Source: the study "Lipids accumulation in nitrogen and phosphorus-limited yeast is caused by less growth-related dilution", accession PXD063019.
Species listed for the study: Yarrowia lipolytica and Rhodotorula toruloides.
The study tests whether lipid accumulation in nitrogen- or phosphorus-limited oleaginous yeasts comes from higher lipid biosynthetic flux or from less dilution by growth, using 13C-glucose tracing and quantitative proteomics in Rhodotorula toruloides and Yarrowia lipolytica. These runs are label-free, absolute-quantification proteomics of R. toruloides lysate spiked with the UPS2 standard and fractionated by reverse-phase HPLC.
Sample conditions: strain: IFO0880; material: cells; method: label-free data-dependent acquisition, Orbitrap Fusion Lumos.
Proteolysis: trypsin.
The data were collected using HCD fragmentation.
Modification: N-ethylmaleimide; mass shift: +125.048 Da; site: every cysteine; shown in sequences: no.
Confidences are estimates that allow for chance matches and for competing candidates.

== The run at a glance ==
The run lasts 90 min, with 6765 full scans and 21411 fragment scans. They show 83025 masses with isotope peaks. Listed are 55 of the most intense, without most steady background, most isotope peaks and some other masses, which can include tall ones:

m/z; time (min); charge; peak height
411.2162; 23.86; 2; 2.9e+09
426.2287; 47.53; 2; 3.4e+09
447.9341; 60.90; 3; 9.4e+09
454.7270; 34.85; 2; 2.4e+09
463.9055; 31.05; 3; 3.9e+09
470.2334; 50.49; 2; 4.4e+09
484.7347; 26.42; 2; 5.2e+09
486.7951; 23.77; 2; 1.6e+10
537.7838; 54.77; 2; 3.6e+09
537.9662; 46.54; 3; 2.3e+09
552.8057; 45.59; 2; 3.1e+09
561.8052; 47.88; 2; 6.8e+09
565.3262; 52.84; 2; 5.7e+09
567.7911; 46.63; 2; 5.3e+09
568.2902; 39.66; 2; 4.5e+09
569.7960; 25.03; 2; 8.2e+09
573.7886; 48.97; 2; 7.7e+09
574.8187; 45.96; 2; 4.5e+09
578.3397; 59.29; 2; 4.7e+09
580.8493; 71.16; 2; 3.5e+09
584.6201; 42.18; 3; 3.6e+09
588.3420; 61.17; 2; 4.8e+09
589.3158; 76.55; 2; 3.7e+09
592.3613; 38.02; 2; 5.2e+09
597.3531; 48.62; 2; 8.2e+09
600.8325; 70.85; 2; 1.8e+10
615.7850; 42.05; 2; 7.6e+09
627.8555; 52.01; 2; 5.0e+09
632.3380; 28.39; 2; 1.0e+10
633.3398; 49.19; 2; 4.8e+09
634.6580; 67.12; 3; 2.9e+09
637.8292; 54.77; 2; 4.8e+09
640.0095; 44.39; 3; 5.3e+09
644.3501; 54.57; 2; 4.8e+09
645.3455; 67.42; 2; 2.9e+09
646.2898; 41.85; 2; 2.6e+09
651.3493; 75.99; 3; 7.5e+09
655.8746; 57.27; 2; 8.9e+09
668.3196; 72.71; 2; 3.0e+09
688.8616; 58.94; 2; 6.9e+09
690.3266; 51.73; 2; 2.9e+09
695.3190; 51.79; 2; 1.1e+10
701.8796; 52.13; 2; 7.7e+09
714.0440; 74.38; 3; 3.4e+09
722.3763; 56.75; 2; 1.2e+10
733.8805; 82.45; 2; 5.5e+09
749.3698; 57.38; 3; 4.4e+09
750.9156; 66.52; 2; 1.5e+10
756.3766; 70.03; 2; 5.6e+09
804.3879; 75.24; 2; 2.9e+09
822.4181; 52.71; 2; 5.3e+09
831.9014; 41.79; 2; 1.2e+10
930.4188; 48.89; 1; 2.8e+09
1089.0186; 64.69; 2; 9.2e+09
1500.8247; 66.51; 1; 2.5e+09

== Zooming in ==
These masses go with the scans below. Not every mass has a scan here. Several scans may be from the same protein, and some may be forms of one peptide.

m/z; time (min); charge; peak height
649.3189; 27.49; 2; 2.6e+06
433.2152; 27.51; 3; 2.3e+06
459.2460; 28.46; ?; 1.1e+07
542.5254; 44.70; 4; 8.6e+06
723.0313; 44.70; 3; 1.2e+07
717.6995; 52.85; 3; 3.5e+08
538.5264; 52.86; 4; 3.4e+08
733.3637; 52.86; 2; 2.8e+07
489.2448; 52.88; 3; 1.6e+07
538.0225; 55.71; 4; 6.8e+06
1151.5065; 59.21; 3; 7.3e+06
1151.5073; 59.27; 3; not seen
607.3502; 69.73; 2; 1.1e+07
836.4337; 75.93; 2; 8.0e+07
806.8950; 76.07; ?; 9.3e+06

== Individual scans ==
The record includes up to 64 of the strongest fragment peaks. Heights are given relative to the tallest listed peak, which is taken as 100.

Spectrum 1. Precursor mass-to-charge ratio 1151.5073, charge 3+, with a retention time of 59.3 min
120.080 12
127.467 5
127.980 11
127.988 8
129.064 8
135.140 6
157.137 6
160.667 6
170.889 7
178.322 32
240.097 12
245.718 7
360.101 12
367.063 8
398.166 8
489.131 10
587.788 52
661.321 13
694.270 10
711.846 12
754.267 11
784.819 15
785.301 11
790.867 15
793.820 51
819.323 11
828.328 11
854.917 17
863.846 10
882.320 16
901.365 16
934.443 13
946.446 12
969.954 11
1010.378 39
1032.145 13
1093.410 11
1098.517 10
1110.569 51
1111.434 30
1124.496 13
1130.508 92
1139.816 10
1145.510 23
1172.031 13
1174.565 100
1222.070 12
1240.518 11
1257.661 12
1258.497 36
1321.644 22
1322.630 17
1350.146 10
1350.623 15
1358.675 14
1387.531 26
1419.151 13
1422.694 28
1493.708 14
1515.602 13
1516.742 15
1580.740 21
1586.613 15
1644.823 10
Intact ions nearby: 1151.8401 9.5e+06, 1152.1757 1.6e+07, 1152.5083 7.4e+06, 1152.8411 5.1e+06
Peptide: [+42.0106]-SDDEQHQQTFEQASAGASATFPM[+15.9949]QCSALRK 99%
From: Eukaryotic translation initiation factor 5A (AAT19DRAFT_10527, A0A2S9ZZ14)
Marked peaks: 1174.565 [y9] | 587.788 [y9 2+] | 1321.644 [y10] | 661.321 [y10 2+] | 1422.694 [y11] | 711.846 [y11 2+] | 1493.708 [y12] | 1580.740 [y13] | 790.867 [y13 2+] | 854.917 [y15 2+] | 1222.070 [y22 2+] | 1350.146 [y24 2+] | 360.101 [b3] | 754.267 [b6] | 882.320 [b7] | 1010.378 [b8] | 1111.434 [b9] | 1258.497 [b10] | 1387.531 [b11] | 694.270 [b11 2+] | 1515.602 [b12] | 1586.613 [b13] | 793.820 [b13 2+] | 901.365 [b16 2+] | 1110.569 [y9-CH4SO] | 1644.823 [y15-CH4SO] | 1093.410 [b9-H2O] | 784.819 [b13-H2O 2+] | 785.301 [b13-NH3 2+] | 828.328 [b14-H2O 2+] | 863.846 [b15-H2O 2+] | 1145.510 [parent-H2O 3+] | 129.064 [AG internal] | 120.080 [Imm-F]

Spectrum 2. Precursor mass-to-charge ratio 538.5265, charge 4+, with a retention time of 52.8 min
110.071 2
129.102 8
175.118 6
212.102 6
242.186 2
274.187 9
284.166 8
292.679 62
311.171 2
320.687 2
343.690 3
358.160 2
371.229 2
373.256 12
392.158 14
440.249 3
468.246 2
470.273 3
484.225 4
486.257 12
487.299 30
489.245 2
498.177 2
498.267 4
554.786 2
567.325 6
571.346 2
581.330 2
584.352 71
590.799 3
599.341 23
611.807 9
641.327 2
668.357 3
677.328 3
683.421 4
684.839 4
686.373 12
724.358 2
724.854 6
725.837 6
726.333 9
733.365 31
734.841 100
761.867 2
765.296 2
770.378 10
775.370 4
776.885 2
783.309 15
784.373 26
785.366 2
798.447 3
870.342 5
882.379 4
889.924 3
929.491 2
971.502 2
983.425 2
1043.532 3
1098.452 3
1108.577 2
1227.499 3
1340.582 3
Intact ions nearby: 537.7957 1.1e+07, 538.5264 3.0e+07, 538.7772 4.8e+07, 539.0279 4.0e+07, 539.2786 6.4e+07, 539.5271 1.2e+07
Peptide: KLEDLSPSTHNMDVPNVVR 99%
From: Eukaryotic translation initiation factor 5A (AAT19DRAFT_10527, A0A2S9ZZ14)
Marked peaks: 175.118 [y1] | 274.187 [y2] | 373.256 [y3] | 487.299 [y4] | 584.352 [y5] | 292.679 [y5 2+] | 683.421 [y6] | 798.447 [y7] | 929.491 [y8] | 1043.532 [y9] | 590.799 [y10 2+] | 641.327 [y11 2+] | 684.839 [y12 2+] | 733.365 [y13 2+] | 489.245 [y13 3+] | 776.885 [y14 2+] | 242.186 [b2] | 371.229 [b3] | 486.257 [b4] | 599.341 [b5] | 686.373 [b6] | 343.690 [b6 2+] | 971.502 [b9] | 554.786 [b10 2+] | 611.807 [b11 2+] | 677.328 [b12 2+] | 734.841 [b13 2+] | 784.373 [b14 2+] | 889.924 [b16 2+] | 470.273 [y4-NH3] | 567.325 [y5-NH3] | 284.166 [y5-NH3 2+] | 724.358 [y13-H2O 2+] | 724.854 [y13-NH3 2+] | 468.246 [b4-H2O] | 581.330 [b5-H2O] | 668.357 [b6-H2O] | 725.837 [b13-H2O 2+] | 726.333 [b13-NH3 2+] | 775.370 [b14-H2O 2+] | 571.346 [a5] | 212.102 [PN internal] | 311.171 [VPN internal] | 358.160 [LED internal] | 498.177 [HNMD internal] | 110.071 [Imm-H]

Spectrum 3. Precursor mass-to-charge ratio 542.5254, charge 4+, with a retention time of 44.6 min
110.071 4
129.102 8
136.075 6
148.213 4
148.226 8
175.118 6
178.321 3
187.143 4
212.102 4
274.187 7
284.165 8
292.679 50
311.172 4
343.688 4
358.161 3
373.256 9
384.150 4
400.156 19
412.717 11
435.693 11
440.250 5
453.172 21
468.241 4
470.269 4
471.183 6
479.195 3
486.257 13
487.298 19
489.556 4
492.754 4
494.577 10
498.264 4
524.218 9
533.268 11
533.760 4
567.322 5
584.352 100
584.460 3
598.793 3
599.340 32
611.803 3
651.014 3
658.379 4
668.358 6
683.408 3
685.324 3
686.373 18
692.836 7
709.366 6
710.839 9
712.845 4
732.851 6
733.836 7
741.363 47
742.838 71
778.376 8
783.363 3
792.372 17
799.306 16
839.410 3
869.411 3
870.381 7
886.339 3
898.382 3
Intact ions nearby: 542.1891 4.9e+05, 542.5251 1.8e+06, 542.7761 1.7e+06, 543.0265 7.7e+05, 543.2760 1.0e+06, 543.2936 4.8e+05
Relative to scan 2, this peptide measures about 16.00 Da heavier. Shared peaks include scan 2's b6 2+, b11 2+, y1, y2, y3, y4, y5 and y5 2+. Moved by the same mass, divided by the ion's charge: that scan's b12 2+ to 685.324, b13 2+ to 742.838, b14 2+ to 792.372, y10 2+ to 598.793, y12 2+ to 692.836.
Peptide: KLEDLSPSTHNM[+15.9949]DVPNVVR 99%
From: Eukaryotic translation initiation factor 5A (AAT19DRAFT_10527, A0A2S9ZZ14)
Marked peaks: 175.118 [y1] | 274.187 [y2] | 373.256 [y3] | 487.298 [y4] | 584.352 [y5] | 292.679 [y5 2+] | 598.793 [y10 2+] | 692.836 [y12 2+] | 741.363 [y13 2+] | 494.577 [y13 3+] | 486.257 [b4] | 599.340 [b5] | 686.373 [b6] | 343.688 [b6 2+] | 611.803 [b11 2+] | 685.324 [b12 2+] | 742.838 [b13 2+] | 792.372 [b14 2+] | 470.269 [y4-NH3] | 567.322 [y5-NH3] | 284.165 [y5-NH3 2+] | 709.366 [y13-CH4SO 2+] | 732.851 [y13-NH3 2+] | 468.241 [b4-H2O] | 668.358 [b6-H2O] | 733.836 [b13-H2O 2+] | 783.363 [b14-H2O 2+] | 658.379 [a6] | 212.102 [PN internal] | 311.172 [VPN internal] | 358.161 [LED internal] | 110.071 [Imm-H]

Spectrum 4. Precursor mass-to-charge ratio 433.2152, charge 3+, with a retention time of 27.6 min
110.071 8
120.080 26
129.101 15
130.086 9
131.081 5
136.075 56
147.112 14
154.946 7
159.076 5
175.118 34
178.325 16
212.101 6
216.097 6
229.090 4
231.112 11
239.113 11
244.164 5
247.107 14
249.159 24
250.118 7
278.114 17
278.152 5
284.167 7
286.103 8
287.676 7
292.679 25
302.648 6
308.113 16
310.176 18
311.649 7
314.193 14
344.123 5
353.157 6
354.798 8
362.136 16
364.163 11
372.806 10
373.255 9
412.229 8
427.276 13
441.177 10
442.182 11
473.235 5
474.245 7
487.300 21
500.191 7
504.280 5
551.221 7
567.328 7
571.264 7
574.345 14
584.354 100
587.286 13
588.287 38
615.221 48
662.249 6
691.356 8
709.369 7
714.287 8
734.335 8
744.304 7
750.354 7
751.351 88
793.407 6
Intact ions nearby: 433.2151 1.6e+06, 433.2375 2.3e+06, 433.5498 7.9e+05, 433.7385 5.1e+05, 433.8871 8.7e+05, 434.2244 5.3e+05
Relative to scan 3, this peptide measures about 869.45 Da lighter. Recurring here: that scan's y1, y3, y4, y5 and y5 2+. Moved by the same mass, divided by the ion's charge: that scan's b13 2+ to 308.113 (b5 2+ here).
Peptide: THNM[+15.9949]DVPNVVR 99%
From: Eukaryotic translation initiation factor 5A (AAT19DRAFT_10527, A0A2S9ZZ14)
Marked peaks: 175.118 [y1] | 373.255 [y3] | 487.300 [y4] | 584.354 [y5] | 292.679 [y5 2+] | 239.113 [b2] | 353.157 [b3] | 500.191 [b4] | 615.221 [b5] | 308.113 [b5 2+] | 714.287 [b6] | 567.328 [y5-NH3] | 284.167 [y5-NH3 2+] | 551.221 [b5-CH4SO] | 362.136 [M[+15.9949]DV internal] | 110.071 [Imm-H]

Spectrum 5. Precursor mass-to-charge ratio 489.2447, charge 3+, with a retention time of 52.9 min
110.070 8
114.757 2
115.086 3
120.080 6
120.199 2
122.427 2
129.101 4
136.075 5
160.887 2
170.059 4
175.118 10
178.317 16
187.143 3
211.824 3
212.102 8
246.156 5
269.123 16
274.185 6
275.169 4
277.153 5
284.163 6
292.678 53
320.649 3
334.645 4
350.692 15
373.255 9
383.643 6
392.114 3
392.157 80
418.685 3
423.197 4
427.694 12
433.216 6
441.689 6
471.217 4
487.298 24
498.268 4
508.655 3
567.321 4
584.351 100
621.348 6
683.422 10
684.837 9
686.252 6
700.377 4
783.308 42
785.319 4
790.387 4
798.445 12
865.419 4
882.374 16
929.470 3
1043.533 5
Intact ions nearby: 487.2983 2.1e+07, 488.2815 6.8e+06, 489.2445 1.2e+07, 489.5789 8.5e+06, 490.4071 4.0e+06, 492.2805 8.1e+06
Against scan 2, the neutral mass is about 685.36 Da lighter. The two peak together, so the shorter may have broken off the longer in the ion source. The peaks in common include that scan's y3, y4, y5, y5 2+, y6, y7, y9 and y12 2+. Moved by the same mass, divided by the ion's charge: that scan's b10 2+ to 212.102 (b4 2+ here), b11 2+ to 269.123 (b5 2+ here), b12 2+ to 334.645 (b6 2+ here), b13 2+ to 392.157 (b7 2+ here), b14 2+ to 441.689 (b8 2+ here).
Peptide: PSTHNMDVPNVVR 99%
From: Eukaryotic translation initiation factor 5A (AAT19DRAFT_10527, A0A2S9ZZ14)
Marked peaks: 175.118 [y1] | 274.185 [y2] | 373.255 [y3] | 487.298 [y4] | 584.351 [y5] | 292.678 [y5 2+] | 683.422 [y6] | 798.445 [y7] | 1043.533 [y9] | 684.837 [y12 2+] | 423.197 [b4] | 212.102 [b4 2+] | 269.123 [b5 2+] | 334.645 [b6 2+] | 783.308 [b7] | 392.157 [b7 2+] | 882.374 [b8] | 441.689 [b8 2+] | 567.321 [y5-NH3] | 284.163 [y5-NH3 2+] | 383.643 [b7-NH3 2+] | 110.070 [Imm-H]

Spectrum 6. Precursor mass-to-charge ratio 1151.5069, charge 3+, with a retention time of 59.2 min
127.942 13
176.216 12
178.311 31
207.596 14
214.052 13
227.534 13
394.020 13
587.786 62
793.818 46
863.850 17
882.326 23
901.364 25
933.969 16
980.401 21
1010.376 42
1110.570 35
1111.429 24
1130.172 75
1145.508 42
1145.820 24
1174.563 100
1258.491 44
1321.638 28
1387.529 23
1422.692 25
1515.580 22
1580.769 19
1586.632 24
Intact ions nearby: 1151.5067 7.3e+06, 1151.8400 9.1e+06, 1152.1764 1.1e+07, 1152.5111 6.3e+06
Same precursor as scan 1 and at about the same time. Shared peaks include scan 1's b13, b13 2+, b16 2+, y9, y9 2+, y10, y11 and y13.
Peptide: [+42.0106]-SDDEQHQQTFEQASAGASATFPM[+15.9949]QCSALRK 90%
From: Eukaryotic translation initiation factor 5A (AAT19DRAFT_10527, A0A2S9ZZ14)
Marked peaks: 1174.563 [y9] | 587.786 [y9 2+] | 1321.638 [y10] | 1422.692 [y11] | 1580.769 [y13] | 882.326 [b7] | 1010.376 [b8] | 1111.429 [b9] | 1258.491 [b10] | 1387.529 [b11] | 1515.580 [b12] | 1586.632 [b13] | 793.818 [b13 2+] | 901.364 [b16 2+] | 980.401 [b18 2+] | 1110.570 [y9-CH4SO] | 863.850 [b15-H2O 2+] | 1130.172 [parent-CH4SO 3+] | 1145.508 [parent-H2O 3+] | 1145.820 [parent-NH3 3+]

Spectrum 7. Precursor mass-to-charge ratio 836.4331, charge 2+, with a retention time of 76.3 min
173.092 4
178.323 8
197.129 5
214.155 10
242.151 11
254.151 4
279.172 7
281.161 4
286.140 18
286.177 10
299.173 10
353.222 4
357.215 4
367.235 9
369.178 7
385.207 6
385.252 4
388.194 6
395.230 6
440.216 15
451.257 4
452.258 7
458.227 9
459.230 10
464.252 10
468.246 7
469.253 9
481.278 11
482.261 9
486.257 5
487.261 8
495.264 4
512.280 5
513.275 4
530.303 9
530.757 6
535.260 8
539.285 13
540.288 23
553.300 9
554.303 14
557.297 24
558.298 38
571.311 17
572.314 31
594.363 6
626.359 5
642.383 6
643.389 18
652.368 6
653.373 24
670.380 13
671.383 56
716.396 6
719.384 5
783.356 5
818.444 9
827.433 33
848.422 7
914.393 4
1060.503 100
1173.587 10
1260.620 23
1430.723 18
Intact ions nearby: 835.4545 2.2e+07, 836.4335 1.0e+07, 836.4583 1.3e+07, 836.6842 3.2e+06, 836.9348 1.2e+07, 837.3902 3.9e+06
Peptide: QLGLSIPDEAIEQMK 99%
From: Adenylosuccinate lyase (RHTO0S_03e01728g, A0A061AKE8)
Marked peaks: 535.260 [y4] | 719.384 [y6] | 848.422 [y7] | 1060.503 [y9] | 530.757 [y9 2+] | 1173.587 [y10] | 1260.620 [y11] | 1430.723 [y13] | 242.151 [b2] | 299.173 [b3] | 281.161 [b3-H2O] | 395.230 [b4-NH3] | 481.278 [b5-H2O] | 482.261 [b5-NH3] | 594.363 [b6-H2O] | 214.155 [a2] | 827.433 [parent-H2O 2+]

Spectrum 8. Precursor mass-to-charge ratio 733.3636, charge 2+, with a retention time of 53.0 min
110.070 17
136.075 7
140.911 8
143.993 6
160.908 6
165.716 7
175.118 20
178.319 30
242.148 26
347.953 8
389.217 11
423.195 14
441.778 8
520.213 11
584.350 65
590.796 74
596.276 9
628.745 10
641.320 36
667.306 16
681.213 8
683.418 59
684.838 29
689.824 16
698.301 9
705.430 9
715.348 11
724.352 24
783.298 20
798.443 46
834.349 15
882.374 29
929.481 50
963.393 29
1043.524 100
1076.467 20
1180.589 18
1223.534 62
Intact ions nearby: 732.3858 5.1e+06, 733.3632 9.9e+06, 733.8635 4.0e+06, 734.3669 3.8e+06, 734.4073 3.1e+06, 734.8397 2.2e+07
Same neutral mass as scan 5, in a different charge state and at about the same time. The peaks in common include that scan's b7, b8, y1, y5, y6, y7, y9 and y12 2+.
Peptide: PSTHNMDVPNVVR 99%
From: Eukaryotic translation initiation factor 5A (AAT19DRAFT_10527, A0A2S9ZZ14)
Marked peaks: 175.118 [y1] | 584.350 [y5] | 683.418 [y6] | 798.443 [y7] | 929.481 [y8] | 1043.524 [y9] | 1180.589 [y10] | 590.796 [y10 2+] | 641.320 [y11 2+] | 684.838 [y12 2+] | 423.195 [b4] | 783.298 [b7] | 882.374 [b8] | 520.213 [b5-NH3] | 724.352 [parent-H2O 2+] | 110.070 [Imm-H]

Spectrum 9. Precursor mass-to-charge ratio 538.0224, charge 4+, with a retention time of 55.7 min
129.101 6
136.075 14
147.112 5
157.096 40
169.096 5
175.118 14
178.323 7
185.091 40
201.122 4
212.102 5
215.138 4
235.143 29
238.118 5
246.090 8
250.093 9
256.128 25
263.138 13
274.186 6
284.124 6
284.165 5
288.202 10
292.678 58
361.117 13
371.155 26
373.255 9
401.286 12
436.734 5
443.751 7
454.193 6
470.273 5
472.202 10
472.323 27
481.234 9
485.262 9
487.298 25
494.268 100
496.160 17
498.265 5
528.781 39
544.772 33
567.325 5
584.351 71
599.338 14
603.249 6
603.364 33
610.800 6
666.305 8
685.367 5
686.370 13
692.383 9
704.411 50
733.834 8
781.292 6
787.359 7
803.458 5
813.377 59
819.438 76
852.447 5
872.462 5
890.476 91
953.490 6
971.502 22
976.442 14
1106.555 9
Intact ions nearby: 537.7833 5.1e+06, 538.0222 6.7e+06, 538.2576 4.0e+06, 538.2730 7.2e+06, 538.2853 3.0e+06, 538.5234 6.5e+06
Compared with scan 3, the neutral mass is about 18.01 Da lighter. The peaks in common include that scan's b5, b6, y1, y2, y3, y4, y5 and y5 2+. Moved by the same mass, divided by the ion's charge: that scan's b13 2+ to 733.834.
Peptide: KLEDLSPSTHNM[+15.9949]D[-18.0106]VPNVVR 60% / KLEDLSPST[-18.0106]HNM[+15.9949]DVPNVVR 10% / KLEDLSPS[-18.0106]THNM[+15.9949]DVPNVVR 10% / KLEDLSPS[-18.0106]TH[+15.9949]NMDVPNVVR 10%
The fragments leave the site open.
From: Eukaryotic translation initiation factor 5A (AAT19DRAFT_10527, A0A2S9ZZ14)
Marked peaks for the first candidate: 175.118 [y1] | 274.186 [y2] | 373.255 [y3] | 487.298 [y4] | 584.351 [y5] | 292.678 [y5 2+] | 599.338 [b5] | 686.370 [b6] | 971.502 [b9] | 733.834 [b13 2+] | 470.273 [y4-NH3] | 567.325 [y5-NH3] | 284.165 [y5-NH3 2+] | 852.447 [b8-H2O] | 953.490 [b9-H2O] | 496.160 [HNM[+15.9949]D[-18.0106] internal]

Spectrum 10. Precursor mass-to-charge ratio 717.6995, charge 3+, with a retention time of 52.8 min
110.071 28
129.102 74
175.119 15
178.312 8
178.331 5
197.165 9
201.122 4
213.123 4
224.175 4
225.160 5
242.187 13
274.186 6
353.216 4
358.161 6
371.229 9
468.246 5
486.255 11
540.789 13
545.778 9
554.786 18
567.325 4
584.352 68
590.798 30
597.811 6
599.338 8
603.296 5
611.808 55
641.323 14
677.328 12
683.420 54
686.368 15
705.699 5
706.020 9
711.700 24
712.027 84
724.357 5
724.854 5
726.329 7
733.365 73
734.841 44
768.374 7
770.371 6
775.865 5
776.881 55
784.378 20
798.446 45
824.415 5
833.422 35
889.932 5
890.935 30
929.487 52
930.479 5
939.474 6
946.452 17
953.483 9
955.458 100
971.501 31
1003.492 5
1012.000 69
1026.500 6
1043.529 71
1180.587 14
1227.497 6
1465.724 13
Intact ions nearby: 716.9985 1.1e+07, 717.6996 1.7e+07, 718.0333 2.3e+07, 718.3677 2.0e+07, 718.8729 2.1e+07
Same neutral mass as scan 2, in a different charge state and at about the same time. Shared peaks include that scan's y6, y7, y8, y9, y10 2+, y11 2+, y13 2+ and y14 2+.
Peptide: KLEDLSPSTHNMDVPNVVR 99%
From: Eukaryotic translation initiation factor 5A (AAT19DRAFT_10527, A0A2S9ZZ14)
Marked peaks: 175.119 [y1] | 274.186 [y2] | 584.352 [y5] | 683.420 [y6] | 798.446 [y7] | 929.487 [y8] | 1043.529 [y9] | 1180.587 [y10] | 590.798 [y10 2+] | 641.323 [y11 2+] | 1465.724 [y13] | 733.365 [y13 2+] | 776.881 [y14 2+] | 833.422 [y15 2+] | 890.935 [y16 2+] | 955.458 [y17 2+] | 1012.000 [y18 2+] | 242.187 [b2] | 371.229 [b3] | 486.255 [b4] | 599.338 [b5] | 686.368 [b6] | 971.501 [b9] | 554.786 [b10 2+] | 611.808 [b11 2+] | 677.328 [b12 2+] | 734.841 [b13 2+] | 784.378 [b14 2+] | 567.325 [y5-NH3] | 1026.500 [y9-NH3] | 724.357 [y13-H2O 2+] | 724.854 [y13-NH3 2+] | 768.374 [y14-NH3 2+] | 824.415 [y15-H2O 2+] | 946.452 [y17-H2O 2+] | 1003.492 [y18-NH3 2+] | 224.175 [b2-H2O] | 225.160 [b2-NH3] | 353.216 [b3-H2O] | 468.246 [b4-H2O] | 545.778 [b10-H2O 2+] | 603.296 [b11-NH3 2+] | 726.329 [b13-NH3 2+] | 775.865 [b14-NH3 2+] | 711.700 [parent-H2O 3+] | 712.027 [parent-NH3 3+] | 201.122 [LS internal] | 358.161 [LED internal] | 110.071 [Imm-H]

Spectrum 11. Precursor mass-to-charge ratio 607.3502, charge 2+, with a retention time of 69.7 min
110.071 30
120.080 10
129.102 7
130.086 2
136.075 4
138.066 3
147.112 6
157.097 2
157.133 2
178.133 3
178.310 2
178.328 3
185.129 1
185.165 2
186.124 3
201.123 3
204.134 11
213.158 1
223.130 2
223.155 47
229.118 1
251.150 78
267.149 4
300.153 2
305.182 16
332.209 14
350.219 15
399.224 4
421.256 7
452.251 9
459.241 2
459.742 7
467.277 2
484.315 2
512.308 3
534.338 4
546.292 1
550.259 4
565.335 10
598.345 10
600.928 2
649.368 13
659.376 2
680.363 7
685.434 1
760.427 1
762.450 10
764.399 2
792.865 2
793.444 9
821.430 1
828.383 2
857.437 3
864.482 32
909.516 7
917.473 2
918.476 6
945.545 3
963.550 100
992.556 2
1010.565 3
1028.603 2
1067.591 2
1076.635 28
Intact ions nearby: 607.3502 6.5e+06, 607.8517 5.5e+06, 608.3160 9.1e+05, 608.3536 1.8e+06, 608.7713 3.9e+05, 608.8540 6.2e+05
Peptide: HLVAIDIFTGK 99%
From: Eukaryotic translation initiation factor 5A (AAT19DRAFT_10527, A0A2S9ZZ14)
Marked peaks: 147.112 [y1] | 204.134 [y2] | 305.182 [y3] | 452.251 [y4] | 565.335 [y5] | 680.363 [y6] | 793.444 [y7] | 864.482 [y8] | 963.550 [y9] | 1076.635 [y10] | 251.150 [b2] | 350.219 [b3] | 421.256 [b4] | 534.338 [b5] | 649.368 [b6] | 762.450 [b7] | 909.516 [b8] | 1010.565 [b9] | 1067.591 [b10] | 129.102 [y1-H2O] | 130.086 [y1-NH3] | 186.124 [y2-H2O] | 945.545 [y9-H2O] | 332.209 [b3-H2O] | 992.556 [b9-H2O] | 223.155 [a2] | 598.345 [parent-H2O 2+] | 157.133 [AI-CO internal] | 185.129 [AI internal] | 185.165 [LV-CO internal] | 201.123 [ID-CO internal] | 213.158 [LV internal] | 229.118 [ID internal] | 300.153 [AID internal] | 399.224 [VAID internal] | 110.071 [Imm-H] | 120.080 [Imm-F]

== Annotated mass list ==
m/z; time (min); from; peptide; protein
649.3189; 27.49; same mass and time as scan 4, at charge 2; THNM[+15.9949]DVPNVVR; Eukaryotic translation initiation factor 5A (A0A2S9ZZ14)
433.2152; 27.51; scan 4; THNM[+15.9949]DVPNVVR; Eukaryotic translation initiation factor 5A (A0A2S9ZZ14)
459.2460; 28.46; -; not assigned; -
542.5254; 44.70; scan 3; KLEDLSPSTHNM[+15.9949]DVPNVVR; Eukaryotic translation initiation factor 5A (A0A2S9ZZ14)
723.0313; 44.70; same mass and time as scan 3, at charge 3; KLEDLSPSTHNM[+15.9949]DVPNVVR; Eukaryotic translation initiation factor 5A (A0A2S9ZZ14)
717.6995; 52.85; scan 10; KLEDLSPSTHNMDVPNVVR; Eukaryotic translation initiation factor 5A (A0A2S9ZZ14)
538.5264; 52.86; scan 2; KLEDLSPSTHNMDVPNVVR; Eukaryotic translation initiation factor 5A (A0A2S9ZZ14)
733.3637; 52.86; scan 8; PSTHNMDVPNVVR; Eukaryotic translation initiation factor 5A (A0A2S9ZZ14)
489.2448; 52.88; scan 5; PSTHNMDVPNVVR; Eukaryotic translation initiation factor 5A (A0A2S9ZZ14)
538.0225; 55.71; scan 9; KLEDLSPSTHNM[+15.9949]D[-18.0106]VPNVVR (site uncertain); Eukaryotic translation initiation factor 5A (A0A2S9ZZ14)
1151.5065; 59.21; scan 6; [+42.0106]-SDDEQHQQTFEQASAGASATFPM[+15.9949]QCSALRK; Eukaryotic translation initiation factor 5A (A0A2S9ZZ14)
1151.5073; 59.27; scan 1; [+42.0106]-SDDEQHQQTFEQASAGASATFPM[+15.9949]QCSALRK; Eukaryotic translation initiation factor 5A (A0A2S9ZZ14)
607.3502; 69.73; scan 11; HLVAIDIFTGK; Eukaryotic translation initiation factor 5A (A0A2S9ZZ14)
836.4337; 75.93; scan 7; QLGLSIPDEAIEQMK; Adenylosuccinate lyase (A0A061AKE8)
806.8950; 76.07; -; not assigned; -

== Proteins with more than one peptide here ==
- Scans 1, 2, 3, 4, 5, 6, 8, 9, 10 and 11: 5 peptides of Eukaryotic translation initiation factor 5A (AAT19DRAFT_10527, A0A2S9ZZ14). These scans cover residues 2-31 and 61-90 of its 159 residues.